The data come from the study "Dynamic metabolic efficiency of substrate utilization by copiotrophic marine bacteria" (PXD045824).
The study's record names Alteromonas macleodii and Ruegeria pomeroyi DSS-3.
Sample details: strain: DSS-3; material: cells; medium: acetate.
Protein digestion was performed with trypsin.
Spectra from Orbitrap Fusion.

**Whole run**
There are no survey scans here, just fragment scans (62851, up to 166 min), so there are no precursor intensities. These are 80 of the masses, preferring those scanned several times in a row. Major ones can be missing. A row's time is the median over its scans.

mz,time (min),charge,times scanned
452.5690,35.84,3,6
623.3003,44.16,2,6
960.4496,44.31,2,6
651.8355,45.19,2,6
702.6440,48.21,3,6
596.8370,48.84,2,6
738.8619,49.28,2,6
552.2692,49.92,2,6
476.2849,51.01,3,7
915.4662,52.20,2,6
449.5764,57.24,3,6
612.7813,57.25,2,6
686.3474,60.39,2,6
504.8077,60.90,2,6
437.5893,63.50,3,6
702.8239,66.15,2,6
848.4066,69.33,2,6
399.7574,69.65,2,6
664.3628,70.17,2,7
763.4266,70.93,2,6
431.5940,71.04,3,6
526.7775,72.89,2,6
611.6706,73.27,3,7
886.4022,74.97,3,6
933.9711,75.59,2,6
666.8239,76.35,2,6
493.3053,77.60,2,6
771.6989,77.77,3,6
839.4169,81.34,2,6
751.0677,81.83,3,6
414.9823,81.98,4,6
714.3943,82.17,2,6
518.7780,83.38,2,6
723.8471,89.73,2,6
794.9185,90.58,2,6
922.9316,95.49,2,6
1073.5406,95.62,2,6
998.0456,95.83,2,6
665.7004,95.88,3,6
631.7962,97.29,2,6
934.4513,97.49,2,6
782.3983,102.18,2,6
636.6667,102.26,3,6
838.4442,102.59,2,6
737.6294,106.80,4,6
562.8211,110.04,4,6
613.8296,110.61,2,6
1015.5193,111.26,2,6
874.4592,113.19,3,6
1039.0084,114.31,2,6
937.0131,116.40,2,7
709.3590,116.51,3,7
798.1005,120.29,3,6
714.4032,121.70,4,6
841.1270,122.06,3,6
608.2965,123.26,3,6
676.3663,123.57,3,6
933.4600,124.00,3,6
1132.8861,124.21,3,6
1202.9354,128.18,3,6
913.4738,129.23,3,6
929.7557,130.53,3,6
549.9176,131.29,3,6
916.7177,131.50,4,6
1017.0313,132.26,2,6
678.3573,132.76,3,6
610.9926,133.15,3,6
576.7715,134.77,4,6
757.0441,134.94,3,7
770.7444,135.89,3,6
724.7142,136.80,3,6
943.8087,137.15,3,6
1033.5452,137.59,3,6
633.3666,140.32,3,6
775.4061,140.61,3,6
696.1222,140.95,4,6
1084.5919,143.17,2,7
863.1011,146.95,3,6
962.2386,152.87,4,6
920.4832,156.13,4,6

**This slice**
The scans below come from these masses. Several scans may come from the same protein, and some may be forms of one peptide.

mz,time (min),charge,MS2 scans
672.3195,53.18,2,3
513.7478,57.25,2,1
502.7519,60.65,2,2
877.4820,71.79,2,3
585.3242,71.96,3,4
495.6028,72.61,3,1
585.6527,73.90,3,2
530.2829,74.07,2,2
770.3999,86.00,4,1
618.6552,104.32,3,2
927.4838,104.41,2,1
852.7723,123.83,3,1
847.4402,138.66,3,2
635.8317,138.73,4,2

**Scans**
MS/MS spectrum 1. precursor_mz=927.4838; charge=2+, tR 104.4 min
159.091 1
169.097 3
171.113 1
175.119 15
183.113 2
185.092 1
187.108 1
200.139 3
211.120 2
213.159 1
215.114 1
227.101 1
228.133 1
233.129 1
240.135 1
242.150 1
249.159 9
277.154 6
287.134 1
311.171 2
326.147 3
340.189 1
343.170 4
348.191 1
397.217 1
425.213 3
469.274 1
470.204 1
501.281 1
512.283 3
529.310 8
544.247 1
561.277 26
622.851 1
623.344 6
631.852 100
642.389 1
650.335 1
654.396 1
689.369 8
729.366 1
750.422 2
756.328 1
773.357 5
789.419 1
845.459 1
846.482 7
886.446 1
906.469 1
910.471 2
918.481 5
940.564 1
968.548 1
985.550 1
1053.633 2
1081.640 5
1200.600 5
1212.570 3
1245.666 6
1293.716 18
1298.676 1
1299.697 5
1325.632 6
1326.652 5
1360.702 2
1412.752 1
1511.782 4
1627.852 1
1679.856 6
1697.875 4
Assignments:
175.119  y1 +R
529.310  y5
642.389  y6 +L
846.482  y8 +GF
631.852  y11^2 +PYR
689.369  y12^2 +D
789.419  y14^2 +AE
277.154  b2 +LY
348.191  b3 +A
1212.570  b10
1325.632  b11 +L
1679.856  b15
215.114  y2-17
512.283  y5-17
985.550  y9-17
1245.666  y11-17
622.851  y11-18^2
623.344  y11-17^2
1360.702  y12-17
249.159  a2
918.481  precursor-18^2
171.113  internal IG
185.092  internal PS
Putative peptide: LYAEDPYRGFLPSIGR [firm]
Apparently also in the isolation window: ARDVLVSQVLPDWAER [z=2] - b3 343.170, y4 561.277, b6 654.396, y6 773.357, y7 886.446, b9 968.548, b10 1081.640, y10 1200.600, b12 1293.716, y12 1412.752

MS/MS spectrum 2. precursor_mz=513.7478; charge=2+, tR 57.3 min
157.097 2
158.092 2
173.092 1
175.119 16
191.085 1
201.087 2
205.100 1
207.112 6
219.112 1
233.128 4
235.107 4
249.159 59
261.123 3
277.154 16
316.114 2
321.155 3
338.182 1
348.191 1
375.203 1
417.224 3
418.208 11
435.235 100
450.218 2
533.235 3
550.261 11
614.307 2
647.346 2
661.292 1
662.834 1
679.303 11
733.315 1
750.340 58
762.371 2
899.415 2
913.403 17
Compared with scan 1, this peptide measures about 827.47 Da lighter. The peaks in common include that scan's b2, b3 and y1.
Assignments:
175.119  y1 +R
338.182  y2 +Y
435.235  y3 +P
550.261  y4 +D
679.303  y5 +E
750.340  y6 +A
913.403  y7 +Y
277.154  b2 +LY
348.191  b3 +A
158.092  y1-17
321.155  y2-17
417.224  y3-18
418.208  y3-17
533.235  y4-17
661.292  y5-18
733.315  y6-17
249.159  a2
173.092  internal AE-28
201.087  internal AE
207.112  internal YA-28
233.128  internal PY-28
235.107  internal YA
261.123  internal PY
316.114  internal AED
Putative peptide: LYAEDPYR [firm]

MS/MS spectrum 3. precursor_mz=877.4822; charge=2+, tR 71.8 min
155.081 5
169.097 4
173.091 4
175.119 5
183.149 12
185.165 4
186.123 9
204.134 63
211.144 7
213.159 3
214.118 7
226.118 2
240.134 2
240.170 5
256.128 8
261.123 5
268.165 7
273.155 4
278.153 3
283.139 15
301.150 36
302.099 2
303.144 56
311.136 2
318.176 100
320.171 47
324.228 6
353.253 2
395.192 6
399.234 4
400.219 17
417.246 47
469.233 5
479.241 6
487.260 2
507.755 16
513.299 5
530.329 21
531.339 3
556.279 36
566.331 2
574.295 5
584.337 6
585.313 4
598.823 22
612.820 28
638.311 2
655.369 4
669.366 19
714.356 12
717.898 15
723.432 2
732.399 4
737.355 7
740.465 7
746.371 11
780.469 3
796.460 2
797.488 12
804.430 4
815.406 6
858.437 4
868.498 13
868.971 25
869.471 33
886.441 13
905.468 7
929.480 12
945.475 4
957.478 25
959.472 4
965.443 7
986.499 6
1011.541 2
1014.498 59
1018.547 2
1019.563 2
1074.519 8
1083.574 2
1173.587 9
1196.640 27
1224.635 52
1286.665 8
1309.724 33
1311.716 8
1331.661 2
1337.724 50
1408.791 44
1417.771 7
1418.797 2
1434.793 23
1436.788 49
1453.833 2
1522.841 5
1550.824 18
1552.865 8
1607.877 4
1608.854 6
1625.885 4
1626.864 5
Assignments:
204.134  y2 +GK
318.176  y3 +N
417.246  y4 +V
530.329  y5 +L
740.465  y7 +PL
797.488  y8 +G
1434.793  y15
717.898  y15^2
320.171  b2 +YR
585.313  b5 +PPA
714.356  b6 +E
815.406  b7 +T
886.441  b8 +A
957.478  b9 +A
479.241  b9^2
1014.498  b10 +G
507.755  b10^2
556.279  b11^2 +P
1224.635  b12 +L
612.820  b12^2
1337.724  b13 +L
669.366  b13^2
1436.788  b14 +V
1550.824  b15 +N
804.430  b16^2 +G
186.123  y2-18
301.150  y3-17
399.234  y4-18
400.219  y4-17
513.299  y5-17
723.432  y7-17
1417.771  y15-17
303.144  b2-17
929.480  a9
986.499  a10
1196.640  a12
1309.724  a13
1408.791  a14
1522.841  a15
868.971  precursor-17^2
155.081  internal GP
169.097  internal PA
173.091  internal TA
183.149  internal PL-28
185.165  internal LV-28
211.144  internal PL
213.159  internal LV
214.118  internal VN
226.118  internal AGP
268.165  internal GPL
324.228  internal PLL
395.192  internal PPAE
869.471  precursor-17^2 isotope
Putative peptide: YRPPAETAAGPLLVNGK [firm]

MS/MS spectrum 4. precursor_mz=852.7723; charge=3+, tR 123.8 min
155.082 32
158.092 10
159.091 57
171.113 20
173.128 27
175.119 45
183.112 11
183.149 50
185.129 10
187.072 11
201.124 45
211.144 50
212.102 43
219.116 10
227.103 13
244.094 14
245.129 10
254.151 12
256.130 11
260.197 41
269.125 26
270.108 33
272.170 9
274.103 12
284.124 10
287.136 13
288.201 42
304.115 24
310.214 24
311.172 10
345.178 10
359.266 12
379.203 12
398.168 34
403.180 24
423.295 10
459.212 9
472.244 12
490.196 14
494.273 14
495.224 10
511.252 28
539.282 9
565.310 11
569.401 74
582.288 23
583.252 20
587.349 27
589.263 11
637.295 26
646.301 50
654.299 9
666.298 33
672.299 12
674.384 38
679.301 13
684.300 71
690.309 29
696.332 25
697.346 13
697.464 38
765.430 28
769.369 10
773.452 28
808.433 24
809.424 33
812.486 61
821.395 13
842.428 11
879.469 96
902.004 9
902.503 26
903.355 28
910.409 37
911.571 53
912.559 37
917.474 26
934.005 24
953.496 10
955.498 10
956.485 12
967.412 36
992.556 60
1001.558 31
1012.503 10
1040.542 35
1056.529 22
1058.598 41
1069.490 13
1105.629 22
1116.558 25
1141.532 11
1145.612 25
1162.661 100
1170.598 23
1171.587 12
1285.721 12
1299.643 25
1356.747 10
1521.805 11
Assignments:
260.197  y2 +LK
359.266  y3 +V
569.401  y5 +PL
697.464  y7 +GA
812.486  y8 +D
1058.598  y10 +M(ox)V
1285.721  y12 +NL
1356.747  y13 +A
934.005  y18^2
201.124  b2 +VT
403.180  b4 +SD
589.263  b5 +W
690.309  b6 +T
902.004  y18-64^2
183.112  b2-18
672.299  b6-18
173.128  a2
244.094  internal DGA
256.130  internal TPG
270.108  internal PGD
304.115  internal TSD
310.214  internal PLV
398.168  internal PGDQ
423.295  internal PLVL
490.196  internal TSDW
511.252  internal PGDQL
582.288  internal PGDQLA
159.091  immonium W
Putative peptide: VTSDWTPGDQLANLM(ox)VDGAPLVLK [firm]
Apparently also in the isolation window: GLSFENTFGGATSFLR [z=2] - b2 171.113, y1 175.119, y2 288.201, y8 808.433, y9 955.498, y11 1170.598, y12 1299.643

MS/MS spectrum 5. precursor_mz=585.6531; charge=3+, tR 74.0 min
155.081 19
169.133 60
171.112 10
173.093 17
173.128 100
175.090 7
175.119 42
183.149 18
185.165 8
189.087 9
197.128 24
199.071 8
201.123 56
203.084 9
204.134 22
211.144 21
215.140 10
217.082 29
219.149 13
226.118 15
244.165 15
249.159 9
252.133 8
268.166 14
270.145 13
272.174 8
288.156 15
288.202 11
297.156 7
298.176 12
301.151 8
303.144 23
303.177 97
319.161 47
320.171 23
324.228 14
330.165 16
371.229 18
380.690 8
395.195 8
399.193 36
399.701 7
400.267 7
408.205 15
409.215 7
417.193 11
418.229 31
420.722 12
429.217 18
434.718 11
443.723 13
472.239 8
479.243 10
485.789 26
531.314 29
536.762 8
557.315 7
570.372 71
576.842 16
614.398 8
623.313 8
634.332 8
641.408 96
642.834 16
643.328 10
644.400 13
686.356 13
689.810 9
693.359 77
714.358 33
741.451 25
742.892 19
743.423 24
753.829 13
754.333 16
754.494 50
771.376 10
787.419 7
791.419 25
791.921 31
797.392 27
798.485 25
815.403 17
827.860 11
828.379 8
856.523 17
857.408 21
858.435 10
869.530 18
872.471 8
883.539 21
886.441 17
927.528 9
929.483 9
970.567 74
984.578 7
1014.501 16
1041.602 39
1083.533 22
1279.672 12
Compared with scan 3, this peptide measures about 0.99 Da heavier. Recurring here: scan 3's b2, b6, b7, b8, b9^2, b10 and y2. Shifted by that mass: that scan's y3 to 319.161, y4 to 418.229, y5 to 531.314, y7 to 741.451.
Assignments:
204.134  y2 +GK
319.161  y3 +N(deam)
418.229  y4 +V
531.314  y5 +L
644.400  y6 +L
741.451  y7 +P
371.229  y7^2
1041.602  y11
320.171  b2 +YR
714.358  b6
815.403  b7 +T
408.205  b7^2
886.441  b8 +A
443.723  b8^2
479.243  b9^2 +A
1014.501  b10 +G
301.151  y3-18
303.144  b2-17
797.392  b7-18
434.718  b8-18^2
226.118  internal AGP
268.166  internal GPL
297.156  internal AAGP
324.228  internal PLL
395.195  internal PPAE
Putative peptide: YRPPAETAAGPLLVN(deam)GK [firm]

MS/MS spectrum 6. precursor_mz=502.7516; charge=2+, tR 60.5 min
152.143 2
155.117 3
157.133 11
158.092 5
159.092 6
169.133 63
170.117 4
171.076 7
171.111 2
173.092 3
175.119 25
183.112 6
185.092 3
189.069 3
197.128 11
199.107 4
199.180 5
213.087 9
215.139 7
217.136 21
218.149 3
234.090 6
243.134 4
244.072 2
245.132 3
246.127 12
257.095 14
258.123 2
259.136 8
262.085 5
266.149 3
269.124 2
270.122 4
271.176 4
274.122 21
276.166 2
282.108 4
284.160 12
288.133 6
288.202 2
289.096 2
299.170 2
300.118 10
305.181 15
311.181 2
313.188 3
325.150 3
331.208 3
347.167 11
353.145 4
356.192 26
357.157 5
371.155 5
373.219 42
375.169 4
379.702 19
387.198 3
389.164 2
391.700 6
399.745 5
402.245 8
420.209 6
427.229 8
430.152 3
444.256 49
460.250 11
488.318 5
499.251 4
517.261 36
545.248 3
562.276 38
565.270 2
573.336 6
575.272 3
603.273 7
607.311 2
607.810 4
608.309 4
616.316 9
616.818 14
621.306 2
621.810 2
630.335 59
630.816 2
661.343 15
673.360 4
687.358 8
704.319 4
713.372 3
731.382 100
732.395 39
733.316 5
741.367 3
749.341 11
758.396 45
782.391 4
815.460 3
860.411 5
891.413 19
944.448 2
Assignments:
175.119  y1 +R
276.166  y2 +T
373.219  y3 +P
444.256  y4 +A
630.335  y5 +W
731.382  y6 +T
891.413  y7 +C(cam)
274.122  b2 +LC(cam)
375.169  b3 +T
158.092  y1-17
356.192  y3-17
427.229  y4-17
713.372  y6-18
357.157  b3-18
246.127  a2
159.092  immonium W
Putative peptide: LC(cam)TWAPTR [firm]

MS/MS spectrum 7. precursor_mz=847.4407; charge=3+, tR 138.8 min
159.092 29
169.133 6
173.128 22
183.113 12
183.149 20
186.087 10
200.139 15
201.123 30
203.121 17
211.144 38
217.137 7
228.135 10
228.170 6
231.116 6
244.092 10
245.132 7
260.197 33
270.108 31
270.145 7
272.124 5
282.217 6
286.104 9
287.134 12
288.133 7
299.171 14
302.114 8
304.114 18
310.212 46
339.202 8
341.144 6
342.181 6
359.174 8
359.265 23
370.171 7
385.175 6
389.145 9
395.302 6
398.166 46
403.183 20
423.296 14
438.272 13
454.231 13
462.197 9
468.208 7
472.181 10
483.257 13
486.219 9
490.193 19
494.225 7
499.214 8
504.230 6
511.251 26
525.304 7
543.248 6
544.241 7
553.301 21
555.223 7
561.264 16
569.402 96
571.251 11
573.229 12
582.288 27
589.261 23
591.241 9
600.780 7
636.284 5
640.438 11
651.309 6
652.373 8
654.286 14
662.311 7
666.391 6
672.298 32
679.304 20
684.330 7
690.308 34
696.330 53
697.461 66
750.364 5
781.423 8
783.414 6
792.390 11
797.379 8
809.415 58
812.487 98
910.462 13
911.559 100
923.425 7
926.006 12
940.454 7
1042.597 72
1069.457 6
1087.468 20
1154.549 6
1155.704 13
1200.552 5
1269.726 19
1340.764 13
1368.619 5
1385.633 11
Compared with scan 4, this peptide measures about 15.99 Da lighter. Recurring here: that scan's b4, b5, b6, y2, y3, y5, y7 and y8. Shifted by that mass, divided by the ion's charge: scan 4's y10 to 1042.597, y12 to 1269.726, y13 to 1340.764, y18^2 to 926.006.
Assignments:
260.197  y2 +LK
359.265  y3 +V
569.402  y5 +PL
640.438  y6 +A
697.461  y7 +G
812.487  y8 +D
911.559  y9 +V
1042.597  y10 +M
1269.726  y12 +NL
1340.764  y13 +A
926.006  y18^2
201.123  b2 +VT
403.183  b4 +SD
589.261  b5 +W
690.308  b6 +T
1087.468  b10
1200.552  b11 +L
1385.633  b13 +AN
183.113  b2-18
270.145  b3-18
385.175  b4-18
571.251  b5-18
672.298  b6-18
1069.457  b10-18
173.128  a2
561.264  a5
662.311  a6
183.149  internal PL-28
186.087  internal AN
200.139  internal NL-28
203.121  internal MV-28
211.144  internal PL
217.137  internal LM-28
228.135  internal NL
231.116  internal MV
244.092  internal DQ
245.132  internal LM
270.108  internal PGD
272.124  internal VDG
286.104  internal TSD-18
288.133  internal WT
299.171  internal LAN
302.114  internal DW
304.114  internal TSD
310.212  internal PLV
339.202  internal GAPL
341.144  internal DGAP
359.174  internal NLM
389.145  internal SDW
398.166  internal PGDQ
423.296  internal PLVL
490.193  internal TSDW
511.251  internal PGDQL
582.288  internal PGDQLA
159.092  immonium W
Putative peptide: VTSDWTPGDQLANLMVDGAPLVLK [firm]

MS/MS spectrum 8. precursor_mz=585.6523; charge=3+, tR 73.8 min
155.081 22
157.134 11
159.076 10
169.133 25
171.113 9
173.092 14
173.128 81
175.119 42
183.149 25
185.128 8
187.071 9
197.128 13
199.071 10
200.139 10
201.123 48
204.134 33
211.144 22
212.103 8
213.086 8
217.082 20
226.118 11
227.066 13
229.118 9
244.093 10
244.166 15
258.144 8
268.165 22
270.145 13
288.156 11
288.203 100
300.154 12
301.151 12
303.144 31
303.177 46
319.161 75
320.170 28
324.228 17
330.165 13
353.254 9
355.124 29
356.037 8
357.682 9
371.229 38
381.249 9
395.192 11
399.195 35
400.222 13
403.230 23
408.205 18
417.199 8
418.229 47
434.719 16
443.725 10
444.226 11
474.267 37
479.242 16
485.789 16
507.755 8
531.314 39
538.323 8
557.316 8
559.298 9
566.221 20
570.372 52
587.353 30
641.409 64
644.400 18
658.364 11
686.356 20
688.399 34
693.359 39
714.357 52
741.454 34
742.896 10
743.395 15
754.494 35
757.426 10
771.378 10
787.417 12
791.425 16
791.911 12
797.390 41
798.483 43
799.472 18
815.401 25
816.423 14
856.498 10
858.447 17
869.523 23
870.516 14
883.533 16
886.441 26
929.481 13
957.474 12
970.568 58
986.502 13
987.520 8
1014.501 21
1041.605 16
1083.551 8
Same precursor as scan 5 and at about the same time. Recurring here: scan 5's y2, y3, y4, y5, y6, y7, y7^2 and y11.
Assignments:
204.134  y2 +GK
319.161  y3 +N(deam)
418.229  y4 +V
531.314  y5 +L
644.400  y6 +L
741.454  y7 +P
371.229  y7^2
1041.605  y11
320.170  b2 +YR
714.357  b6
357.682  b6^2
815.401  b7 +T
408.205  b7^2
886.441  b8 +A
443.725  b8^2
957.474  b9 +A
479.242  b9^2
1014.501  b10 +G
507.755  b10^2
301.151  y3-18
400.222  y4-18
303.144  b2-17
797.390  b7-18
434.719  b8-18^2
858.447  a8
929.481  a9
986.502  a10
226.118  internal AGP
268.165  internal GPL
324.228  internal PLL
381.249  internal GPLL
395.192  internal PPAE
538.323  internal PLLVN(deam)
444.226  b8^2 isotope
Putative peptide: YRPPAETAAGPLLVN(deam)GK [firm]

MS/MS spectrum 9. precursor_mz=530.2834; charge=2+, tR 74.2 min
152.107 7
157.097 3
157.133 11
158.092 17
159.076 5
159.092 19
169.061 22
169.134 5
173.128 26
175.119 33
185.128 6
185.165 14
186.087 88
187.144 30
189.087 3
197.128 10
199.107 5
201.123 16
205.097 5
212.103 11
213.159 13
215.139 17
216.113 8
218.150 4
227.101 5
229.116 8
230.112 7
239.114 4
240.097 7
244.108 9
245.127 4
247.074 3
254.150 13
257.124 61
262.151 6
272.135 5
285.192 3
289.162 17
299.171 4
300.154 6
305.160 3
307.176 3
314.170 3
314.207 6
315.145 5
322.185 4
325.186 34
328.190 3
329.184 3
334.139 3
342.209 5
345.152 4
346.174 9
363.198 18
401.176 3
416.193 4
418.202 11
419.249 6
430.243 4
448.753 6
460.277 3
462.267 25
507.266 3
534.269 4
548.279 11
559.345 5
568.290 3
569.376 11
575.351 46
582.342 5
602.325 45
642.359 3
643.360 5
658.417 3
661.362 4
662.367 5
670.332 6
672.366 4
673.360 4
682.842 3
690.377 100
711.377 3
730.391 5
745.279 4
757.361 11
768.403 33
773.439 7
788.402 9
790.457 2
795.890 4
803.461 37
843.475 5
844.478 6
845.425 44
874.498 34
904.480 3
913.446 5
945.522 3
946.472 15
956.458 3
Assignments:
175.119  y1 +R
289.162  y2 +N
418.202  y3 +E
602.325  y5 +AI
788.402  y6 +W
845.425  y7 +G
946.472  y8 +T
215.139  b2 +LT
642.359  b6
158.092  y1-17
272.135  y2-17
401.176  y3-17
197.128  b2-18
254.150  b3-18
187.144  a2
314.170  internal AIE
315.145  internal GWA
416.193  internal TGWA
159.092  immonium W
Putative peptide: LTGWAIENR [firm]
Apparently also in the isolation window: TVIVIPETQSEEKKDMLR [z=4] - b2 201.123, b3 314.207, y4 534.269, y5 662.367, y6 790.457

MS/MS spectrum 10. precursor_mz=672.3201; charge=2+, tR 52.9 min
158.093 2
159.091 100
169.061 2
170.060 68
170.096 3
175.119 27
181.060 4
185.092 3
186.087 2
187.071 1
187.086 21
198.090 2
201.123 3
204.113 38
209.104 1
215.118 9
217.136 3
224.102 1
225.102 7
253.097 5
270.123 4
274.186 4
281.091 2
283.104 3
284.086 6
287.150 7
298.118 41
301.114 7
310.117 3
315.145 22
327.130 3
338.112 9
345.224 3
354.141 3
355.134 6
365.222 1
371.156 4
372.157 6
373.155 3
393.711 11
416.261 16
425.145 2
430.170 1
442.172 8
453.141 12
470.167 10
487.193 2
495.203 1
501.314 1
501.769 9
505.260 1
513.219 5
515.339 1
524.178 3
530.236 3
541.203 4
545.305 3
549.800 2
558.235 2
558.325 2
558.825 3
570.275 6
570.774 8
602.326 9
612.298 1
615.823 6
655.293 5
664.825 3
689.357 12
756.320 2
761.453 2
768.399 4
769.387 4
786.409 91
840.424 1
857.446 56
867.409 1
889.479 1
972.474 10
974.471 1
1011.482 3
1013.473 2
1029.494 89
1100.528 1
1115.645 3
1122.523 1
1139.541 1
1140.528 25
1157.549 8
Assignments:
175.119  y1 +R
274.186  y2 +V
345.224  y3 +A
416.261  y4 +A
545.305  y5 +E
602.326  y6 +G
689.357  y7 +S
786.409  y8 +P
393.711  y8^2
857.446  y9 +A
972.474  y10 +D
1029.494  y11 +G
1157.549  y12 +Q
315.145  b2 +WQ
487.193  b4 +GD
558.235  b5 +A
158.093  y1-17
768.399  y8-18
769.387  y8-17
840.424  y9-17
1011.482  y11-18
1139.541  y12-18
1140.528  y12-17
570.275  y12-18^2
298.118  b2-17
470.167  b4-17
541.203  b5-17
287.150  a2
530.236  a5
185.092  internal PS
186.087  internal QG
187.071  internal DA
301.114  internal QGD
371.156  internal DAPS
159.091  immonium W
570.774  y12-18^2 isotope
Putative peptide: WQGDAPSGEAAVR [firm]

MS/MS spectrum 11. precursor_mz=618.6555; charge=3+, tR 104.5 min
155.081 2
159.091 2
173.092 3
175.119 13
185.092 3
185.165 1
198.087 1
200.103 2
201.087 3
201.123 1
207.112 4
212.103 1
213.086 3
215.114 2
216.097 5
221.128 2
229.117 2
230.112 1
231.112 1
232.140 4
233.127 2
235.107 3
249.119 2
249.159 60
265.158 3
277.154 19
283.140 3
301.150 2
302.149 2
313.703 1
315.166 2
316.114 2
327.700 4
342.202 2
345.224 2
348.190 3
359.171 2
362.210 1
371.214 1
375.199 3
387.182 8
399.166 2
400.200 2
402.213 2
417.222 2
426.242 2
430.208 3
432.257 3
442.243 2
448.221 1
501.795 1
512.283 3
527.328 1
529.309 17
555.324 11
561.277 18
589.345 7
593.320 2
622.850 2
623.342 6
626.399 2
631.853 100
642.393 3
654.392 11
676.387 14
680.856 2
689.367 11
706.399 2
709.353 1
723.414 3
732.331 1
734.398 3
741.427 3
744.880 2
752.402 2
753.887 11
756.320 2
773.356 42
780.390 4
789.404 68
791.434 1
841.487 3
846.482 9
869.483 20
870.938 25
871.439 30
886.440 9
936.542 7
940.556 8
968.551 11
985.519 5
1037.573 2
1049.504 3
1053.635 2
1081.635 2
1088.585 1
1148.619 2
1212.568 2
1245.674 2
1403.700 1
Same neutral mass as scan 1, in a different charge state and at about the same time. Recurring here: that scan's b10, y1, y5, y6, y8, y11^2, y12^2 and y14^2.
Assignments:
175.119  y1 +R
232.140  y2 +G
345.224  y3 +I
432.257  y4 +S
529.309  y5 +P
265.158  y5^2
642.393  y6 +L
846.482  y8 +GF
501.795  y9^2 +R
631.853  y11^2 +PY
689.367  y12^2 +D
753.887  y13^2 +E
789.404  y14^2 +A
870.938  y15^2 +Y
277.154  b2 +LY
348.190  b3 +A
1212.568  b10
215.114  y2-17
512.283  y5-17
1148.619  y10-17
1245.674  y11-17
622.850  y11-18^2
623.342  y11-17^2
680.856  y12-17^2
744.880  y13-18^2
249.159  a2
173.092  internal AE-28
185.092  internal PS
201.087  internal AE
201.123  internal SI
207.112  internal YA-28
213.086  internal DP
235.107  internal YA
316.114  internal AED
417.222  internal PYR
734.398  internal PYRGFL
871.439  y15^2 isotope
Putative peptide: LYAEDPYRGFLPSIGR [firm]
Apparently also in the isolation window: ARDVLVSQVLPDWAER [z=3] - y3 375.199, b4 442.243, b5 555.324, y4 561.277, b6 654.392, b7 741.427, y6 773.356, b8 869.483, y7 886.440, b9 968.551, b10 1081.635

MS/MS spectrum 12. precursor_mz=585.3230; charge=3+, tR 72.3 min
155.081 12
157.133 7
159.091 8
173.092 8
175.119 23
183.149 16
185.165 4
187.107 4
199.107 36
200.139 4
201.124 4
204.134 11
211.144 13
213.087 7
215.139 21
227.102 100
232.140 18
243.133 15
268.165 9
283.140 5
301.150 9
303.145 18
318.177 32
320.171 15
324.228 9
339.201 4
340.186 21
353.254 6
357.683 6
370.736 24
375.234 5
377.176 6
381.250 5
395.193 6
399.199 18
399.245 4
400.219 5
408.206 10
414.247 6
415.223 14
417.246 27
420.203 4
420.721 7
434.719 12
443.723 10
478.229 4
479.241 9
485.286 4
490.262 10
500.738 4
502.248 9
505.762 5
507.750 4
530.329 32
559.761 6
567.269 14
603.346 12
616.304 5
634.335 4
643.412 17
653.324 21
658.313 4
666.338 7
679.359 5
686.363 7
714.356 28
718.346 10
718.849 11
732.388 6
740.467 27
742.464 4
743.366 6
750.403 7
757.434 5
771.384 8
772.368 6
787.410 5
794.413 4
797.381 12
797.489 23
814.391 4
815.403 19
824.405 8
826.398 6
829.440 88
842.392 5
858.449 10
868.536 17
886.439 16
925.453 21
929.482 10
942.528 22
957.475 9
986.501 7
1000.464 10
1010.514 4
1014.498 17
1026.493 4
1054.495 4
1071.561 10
The same neutral mass as scan 3, at another charge. Recurring here: that scan's b10, b10^2, y2, y3, y4, y5, y7 and y8.
Assignments:
204.134  y2 +GK
318.177  y3 +N
417.246  y4 +V
530.329  y5 +L
643.412  y6 +L
740.467  y7 +P
370.736  y7^2
797.489  y8 +G
399.245  y8^2
320.171  b2 +YR
714.356  b6
357.683  b6^2
815.403  b7 +T
408.206  b7^2
886.439  b8 +A
443.723  b8^2
957.475  b9 +A
479.241  b9^2
1014.498  b10 +G
507.750  b10^2
187.107  y2-17
301.150  y3-17
400.219  y4-17
303.145  b2-17
399.199  b7-18^2
434.719  b8-18^2
686.363  a6
787.410  a7
858.449  a8
929.482  a9
986.501  a10
268.165  internal GPL
324.228  internal PLL
339.201  internal AGPL
381.250  internal GPLL
395.193  internal PPAE
Putative peptide: YRPPAETAAGPLLVNGK [firm]

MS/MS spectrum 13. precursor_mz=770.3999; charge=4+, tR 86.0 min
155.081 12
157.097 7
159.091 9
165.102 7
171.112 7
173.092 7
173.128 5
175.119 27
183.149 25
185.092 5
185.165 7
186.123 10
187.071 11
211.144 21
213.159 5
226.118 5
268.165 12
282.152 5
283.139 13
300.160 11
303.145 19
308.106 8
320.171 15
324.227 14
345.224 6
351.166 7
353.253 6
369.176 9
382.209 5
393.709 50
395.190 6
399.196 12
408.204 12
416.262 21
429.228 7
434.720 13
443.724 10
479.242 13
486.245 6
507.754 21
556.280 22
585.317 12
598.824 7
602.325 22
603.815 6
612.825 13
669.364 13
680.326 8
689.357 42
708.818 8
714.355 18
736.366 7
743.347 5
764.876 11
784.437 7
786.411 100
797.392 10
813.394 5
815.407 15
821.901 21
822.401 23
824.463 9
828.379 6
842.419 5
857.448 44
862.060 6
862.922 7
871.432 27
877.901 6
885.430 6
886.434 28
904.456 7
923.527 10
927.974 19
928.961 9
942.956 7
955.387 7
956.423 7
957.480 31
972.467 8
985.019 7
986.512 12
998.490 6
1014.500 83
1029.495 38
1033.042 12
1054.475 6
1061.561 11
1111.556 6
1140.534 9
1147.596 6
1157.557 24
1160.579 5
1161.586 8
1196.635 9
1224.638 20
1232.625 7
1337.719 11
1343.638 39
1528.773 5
Relative to scan 3, this peptide measures about 1324.62 Da heavier. Shared peaks include scan 3's b9^2, b10, b10^2, b11^2, b12, b12^2, b13 and b13^2.
Assignments:
175.119  y1 +R
345.224  y3 +AV
416.262  y4 +A
602.325  y6 +GE
689.357  y7 +S
786.411  y8 +P
393.709  y8^2
857.448  y9 +A
429.228  y9^2
972.467  y10 +D
1029.495  y11 +G
1157.557  y12 +Q
1343.638  y13 +W
736.366  y14^2 +K
764.876  y15^2 +G
821.901  y16^2 +N
871.432  y17^2 +V
927.974  y18^2 +L
1033.042  y20^2 +PL
1061.561  y21^2 +G
320.171  b2 +YR
585.317  b5 +PPA
714.355  b6 +E
815.407  b7 +T
408.204  b7^2
886.434  b8 +A
443.724  b8^2
957.480  b9 +A
479.242  b9^2
1014.500  b10 +G
507.754  b10^2
1111.556  b11 +P
556.280  b11^2
1224.638  b12 +L
612.825  b12^2
1337.719  b13 +L
669.364  b13^2
1140.534  y12-17
813.394  y16-17^2
862.922  y17-17^2
303.145  b2-17
797.392  b7-18
399.196  b7-18^2
434.720  b8-18^2
603.815  b12-18^2
1196.635  a12
155.081  internal GP
157.097  internal PS-28
171.112  internal AV
173.092  internal TA
183.149  internal PL-28
185.092  internal PS
185.165  internal LV-28
186.123  internal GK
187.071  internal DA
211.144  internal PL
213.159  internal LV
226.118  internal AGP
268.165  internal GPL
324.227  internal PLL
395.190  internal PPAE
486.245  internal NGKW
159.091  immonium W
822.401  y16^2 isotope
Putative peptide: YRPPAETAAGPLLVNGKWQGDAPSGEAAVR [firm]

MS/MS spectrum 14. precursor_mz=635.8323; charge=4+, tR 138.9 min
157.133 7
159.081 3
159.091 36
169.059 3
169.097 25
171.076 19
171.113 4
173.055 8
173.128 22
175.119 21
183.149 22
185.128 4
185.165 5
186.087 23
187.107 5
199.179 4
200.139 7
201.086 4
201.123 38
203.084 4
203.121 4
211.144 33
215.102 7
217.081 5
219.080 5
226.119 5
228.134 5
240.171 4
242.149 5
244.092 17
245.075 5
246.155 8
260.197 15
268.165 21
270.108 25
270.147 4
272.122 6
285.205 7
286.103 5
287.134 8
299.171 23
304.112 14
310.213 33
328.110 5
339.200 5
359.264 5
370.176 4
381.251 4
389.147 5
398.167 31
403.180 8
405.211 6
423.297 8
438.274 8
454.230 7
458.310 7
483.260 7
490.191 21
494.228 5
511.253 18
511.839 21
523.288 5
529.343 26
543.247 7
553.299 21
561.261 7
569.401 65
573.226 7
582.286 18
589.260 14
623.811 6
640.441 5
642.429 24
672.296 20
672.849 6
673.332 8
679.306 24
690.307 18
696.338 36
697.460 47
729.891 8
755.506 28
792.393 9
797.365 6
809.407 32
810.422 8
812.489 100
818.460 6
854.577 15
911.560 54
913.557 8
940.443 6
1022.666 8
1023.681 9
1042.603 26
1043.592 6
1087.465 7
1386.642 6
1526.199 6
Same neutral mass as scan 7, at another charge and at about the same time. The peaks in common include that scan's y2, y3, y5, y6, y7, y8, y9 and y10.
Assignments:
260.197  y2 +LK
359.264  y3 +V
569.401  y5 +PL
285.205  y5^2
640.441  y6 +A
697.460  y7 +G
812.489  y8 +D
911.560  y9 +V
1042.603  y10 +M
201.123  b2 +VT
403.180  b4 +SD
589.260  b5 +W
690.307  b6 +T
1087.465  b10
270.147  b3-18
672.296  b6-18
173.128  a2
226.119  internal GAP
244.092  internal DGA
270.108  internal PGD
272.122  internal VDG
286.103  internal TSD-18
299.171  internal LAN
304.112  internal TSD
310.213  internal PLV
339.200  internal GAPL
381.251  internal APLV
389.147  internal SDW
398.167  internal PGDQ
423.297  internal PLVL
490.191  internal TSDW
511.253  internal PGDQL
582.286  internal PGDQLA
159.091  immonium W
Putative peptide: VTSDWTPGDQLANLMVDGAPLVLK [firm]

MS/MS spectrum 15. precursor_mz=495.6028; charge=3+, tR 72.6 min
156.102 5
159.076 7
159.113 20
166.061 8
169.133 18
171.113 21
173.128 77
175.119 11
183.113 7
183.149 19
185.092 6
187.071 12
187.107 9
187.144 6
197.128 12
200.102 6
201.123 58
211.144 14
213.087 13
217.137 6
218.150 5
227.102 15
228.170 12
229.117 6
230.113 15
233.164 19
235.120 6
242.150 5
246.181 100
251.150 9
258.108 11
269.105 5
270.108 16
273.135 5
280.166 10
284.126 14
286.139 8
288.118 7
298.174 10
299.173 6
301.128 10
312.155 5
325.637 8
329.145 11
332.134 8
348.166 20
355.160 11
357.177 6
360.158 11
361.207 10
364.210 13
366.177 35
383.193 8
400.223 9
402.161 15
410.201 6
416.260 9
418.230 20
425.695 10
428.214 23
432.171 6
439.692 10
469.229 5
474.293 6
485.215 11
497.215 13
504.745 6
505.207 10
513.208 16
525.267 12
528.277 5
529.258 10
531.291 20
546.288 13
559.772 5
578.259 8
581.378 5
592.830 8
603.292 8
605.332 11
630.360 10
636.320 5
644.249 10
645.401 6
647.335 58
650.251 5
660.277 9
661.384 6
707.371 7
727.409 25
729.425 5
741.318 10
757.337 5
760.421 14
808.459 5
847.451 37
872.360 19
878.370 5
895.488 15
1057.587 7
Assignments:
246.181  y2 +VK
361.207  y3 +D
418.230  y4 +G
546.288  y5 +Q
647.335  y6 +T
760.421  y7 +I
847.451  y8 +S
1057.587  y10 +PL
171.113  b2 +VA
242.150  b3 +A
299.173  b4 +G
428.214  b5 +E
525.267  b6 +P
228.170  y2-18
400.223  y4-18
528.277  y5-18
529.258  y5-17
410.201  b5-18
707.371  b8-18
200.102  internal AAG
258.108  internal AGE
280.166  internal PLS-18
284.126  internal GEP
298.174  internal PLS
329.145  internal AAGE
355.160  internal AGEP
402.161  internal TQGD
Putative peptide: VAAGEPLSITQGDVK [firm]
Apparently also in the isolation window: DIHPDYHMIDVK [z=3] - b2 229.117, b3 366.177, y4 474.293, b5 578.259, y5 605.332, b6 741.318

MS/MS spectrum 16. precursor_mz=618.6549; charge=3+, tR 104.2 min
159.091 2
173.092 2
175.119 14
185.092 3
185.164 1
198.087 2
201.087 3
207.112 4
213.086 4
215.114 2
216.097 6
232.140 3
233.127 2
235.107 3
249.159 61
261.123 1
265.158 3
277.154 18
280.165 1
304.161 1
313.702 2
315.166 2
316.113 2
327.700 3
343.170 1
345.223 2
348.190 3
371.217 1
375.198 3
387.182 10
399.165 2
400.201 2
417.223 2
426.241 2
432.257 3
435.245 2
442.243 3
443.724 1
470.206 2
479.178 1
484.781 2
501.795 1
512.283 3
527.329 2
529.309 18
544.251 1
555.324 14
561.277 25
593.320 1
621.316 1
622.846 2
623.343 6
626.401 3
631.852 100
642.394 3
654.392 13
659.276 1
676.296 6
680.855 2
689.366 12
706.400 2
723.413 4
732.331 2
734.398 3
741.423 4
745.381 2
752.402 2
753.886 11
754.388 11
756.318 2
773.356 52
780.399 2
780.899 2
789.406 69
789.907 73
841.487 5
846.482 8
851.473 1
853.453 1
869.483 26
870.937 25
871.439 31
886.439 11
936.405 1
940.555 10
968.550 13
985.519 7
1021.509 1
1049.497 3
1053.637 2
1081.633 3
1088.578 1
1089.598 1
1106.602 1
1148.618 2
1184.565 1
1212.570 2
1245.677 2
Same precursor as scan 11 and at about the same time. The peaks in common include that scan's y6, y8, y9^2, y11^2, y12^2, y13^2, y14^2 and y15^2.
Assignments:
175.119  y1 +R
232.140  y2 +G
345.223  y3 +I
432.257  y4 +S
529.309  y5 +P
265.158  y5^2
642.394  y6 +L
846.482  y8 +GF
501.795  y9^2 +R
631.852  y11^2 +PY
689.366  y12^2 +D
753.886  y13^2 +E
789.406  y14^2 +A
870.937  y15^2 +Y
277.154  b2 +LY
348.190  b3 +A
1212.570  b10
215.114  y2-17
512.283  y5-17
1148.618  y10-17
1245.677  y11-17
622.846  y11-18^2
623.343  y11-17^2
680.855  y12-17^2
745.381  y13-17^2
780.399  y14-18^2
780.899  y14-17^2
249.159  a2
1184.565  a10
173.092  internal AE-28
185.092  internal PS
201.087  internal AE
207.112  internal YA-28
213.086  internal DP
233.127  internal PY-28
235.107  internal YA
261.123  internal PY
316.113  internal AED
417.223  internal PYR
479.178  internal YAED
621.316  internal PYRGF
734.398  internal PYRGFL
754.388  y13^2 isotope
789.907  y14^2 isotope
871.439  y15^2 isotope
Putative peptide: LYAEDPYRGFLPSIGR [firm]
Apparently also in the isolation window: ARDVLVSQVLPDWAER [z=3] - y2 304.161, b3 343.170, y3 375.198, b4 442.243, b5 555.324, y4 561.277, b6 654.392, b7 741.423, y6 773.356, b8 869.483, y7 886.439, b9 968.550, b10 1081.633

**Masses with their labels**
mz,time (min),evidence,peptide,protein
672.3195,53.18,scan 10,WQGDAPSGEAAVR,pccA
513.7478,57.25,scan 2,LYAEDPYR,pccA
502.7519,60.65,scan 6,LC(cam)TWAPTR,pccA
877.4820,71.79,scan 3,YRPPAETAAGPLLVNGK,pccA
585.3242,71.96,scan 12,YRPPAETAAGPLLVNGK,pccA
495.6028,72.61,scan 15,VAAGEPLSITQGDVK,pccA
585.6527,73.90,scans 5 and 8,YRPPAETAAGPLLVN(deam)GK,pccA
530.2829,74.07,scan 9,LTGWAIENR,pccA
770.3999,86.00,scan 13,YRPPAETAAGPLLVNGKWQGDAPSGEAAVR,pccA
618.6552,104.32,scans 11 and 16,LYAEDPYRGFLPSIGR,pccA
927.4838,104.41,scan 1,LYAEDPYRGFLPSIGR,pccA
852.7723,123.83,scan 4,VTSDWTPGDQLANLM(ox)VDGAPLVLK,pccA
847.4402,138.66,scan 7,VTSDWTPGDQLANLMVDGAPLVLK,pccA
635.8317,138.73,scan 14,VTSDWTPGDQLANLMVDGAPLVLK,pccA

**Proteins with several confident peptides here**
- Scans 1, 2, 3, 4, 5, 6, 7, 8, 9, 10, 11, 12, 13, 14, 15 and 16: 9 peptides of Propionyl-CoA carboxylase alpha chain (pccA, Q5LUF3). These scans cover residues 315-354, 358-387, 409-416 and 547-570 of its 681 residues.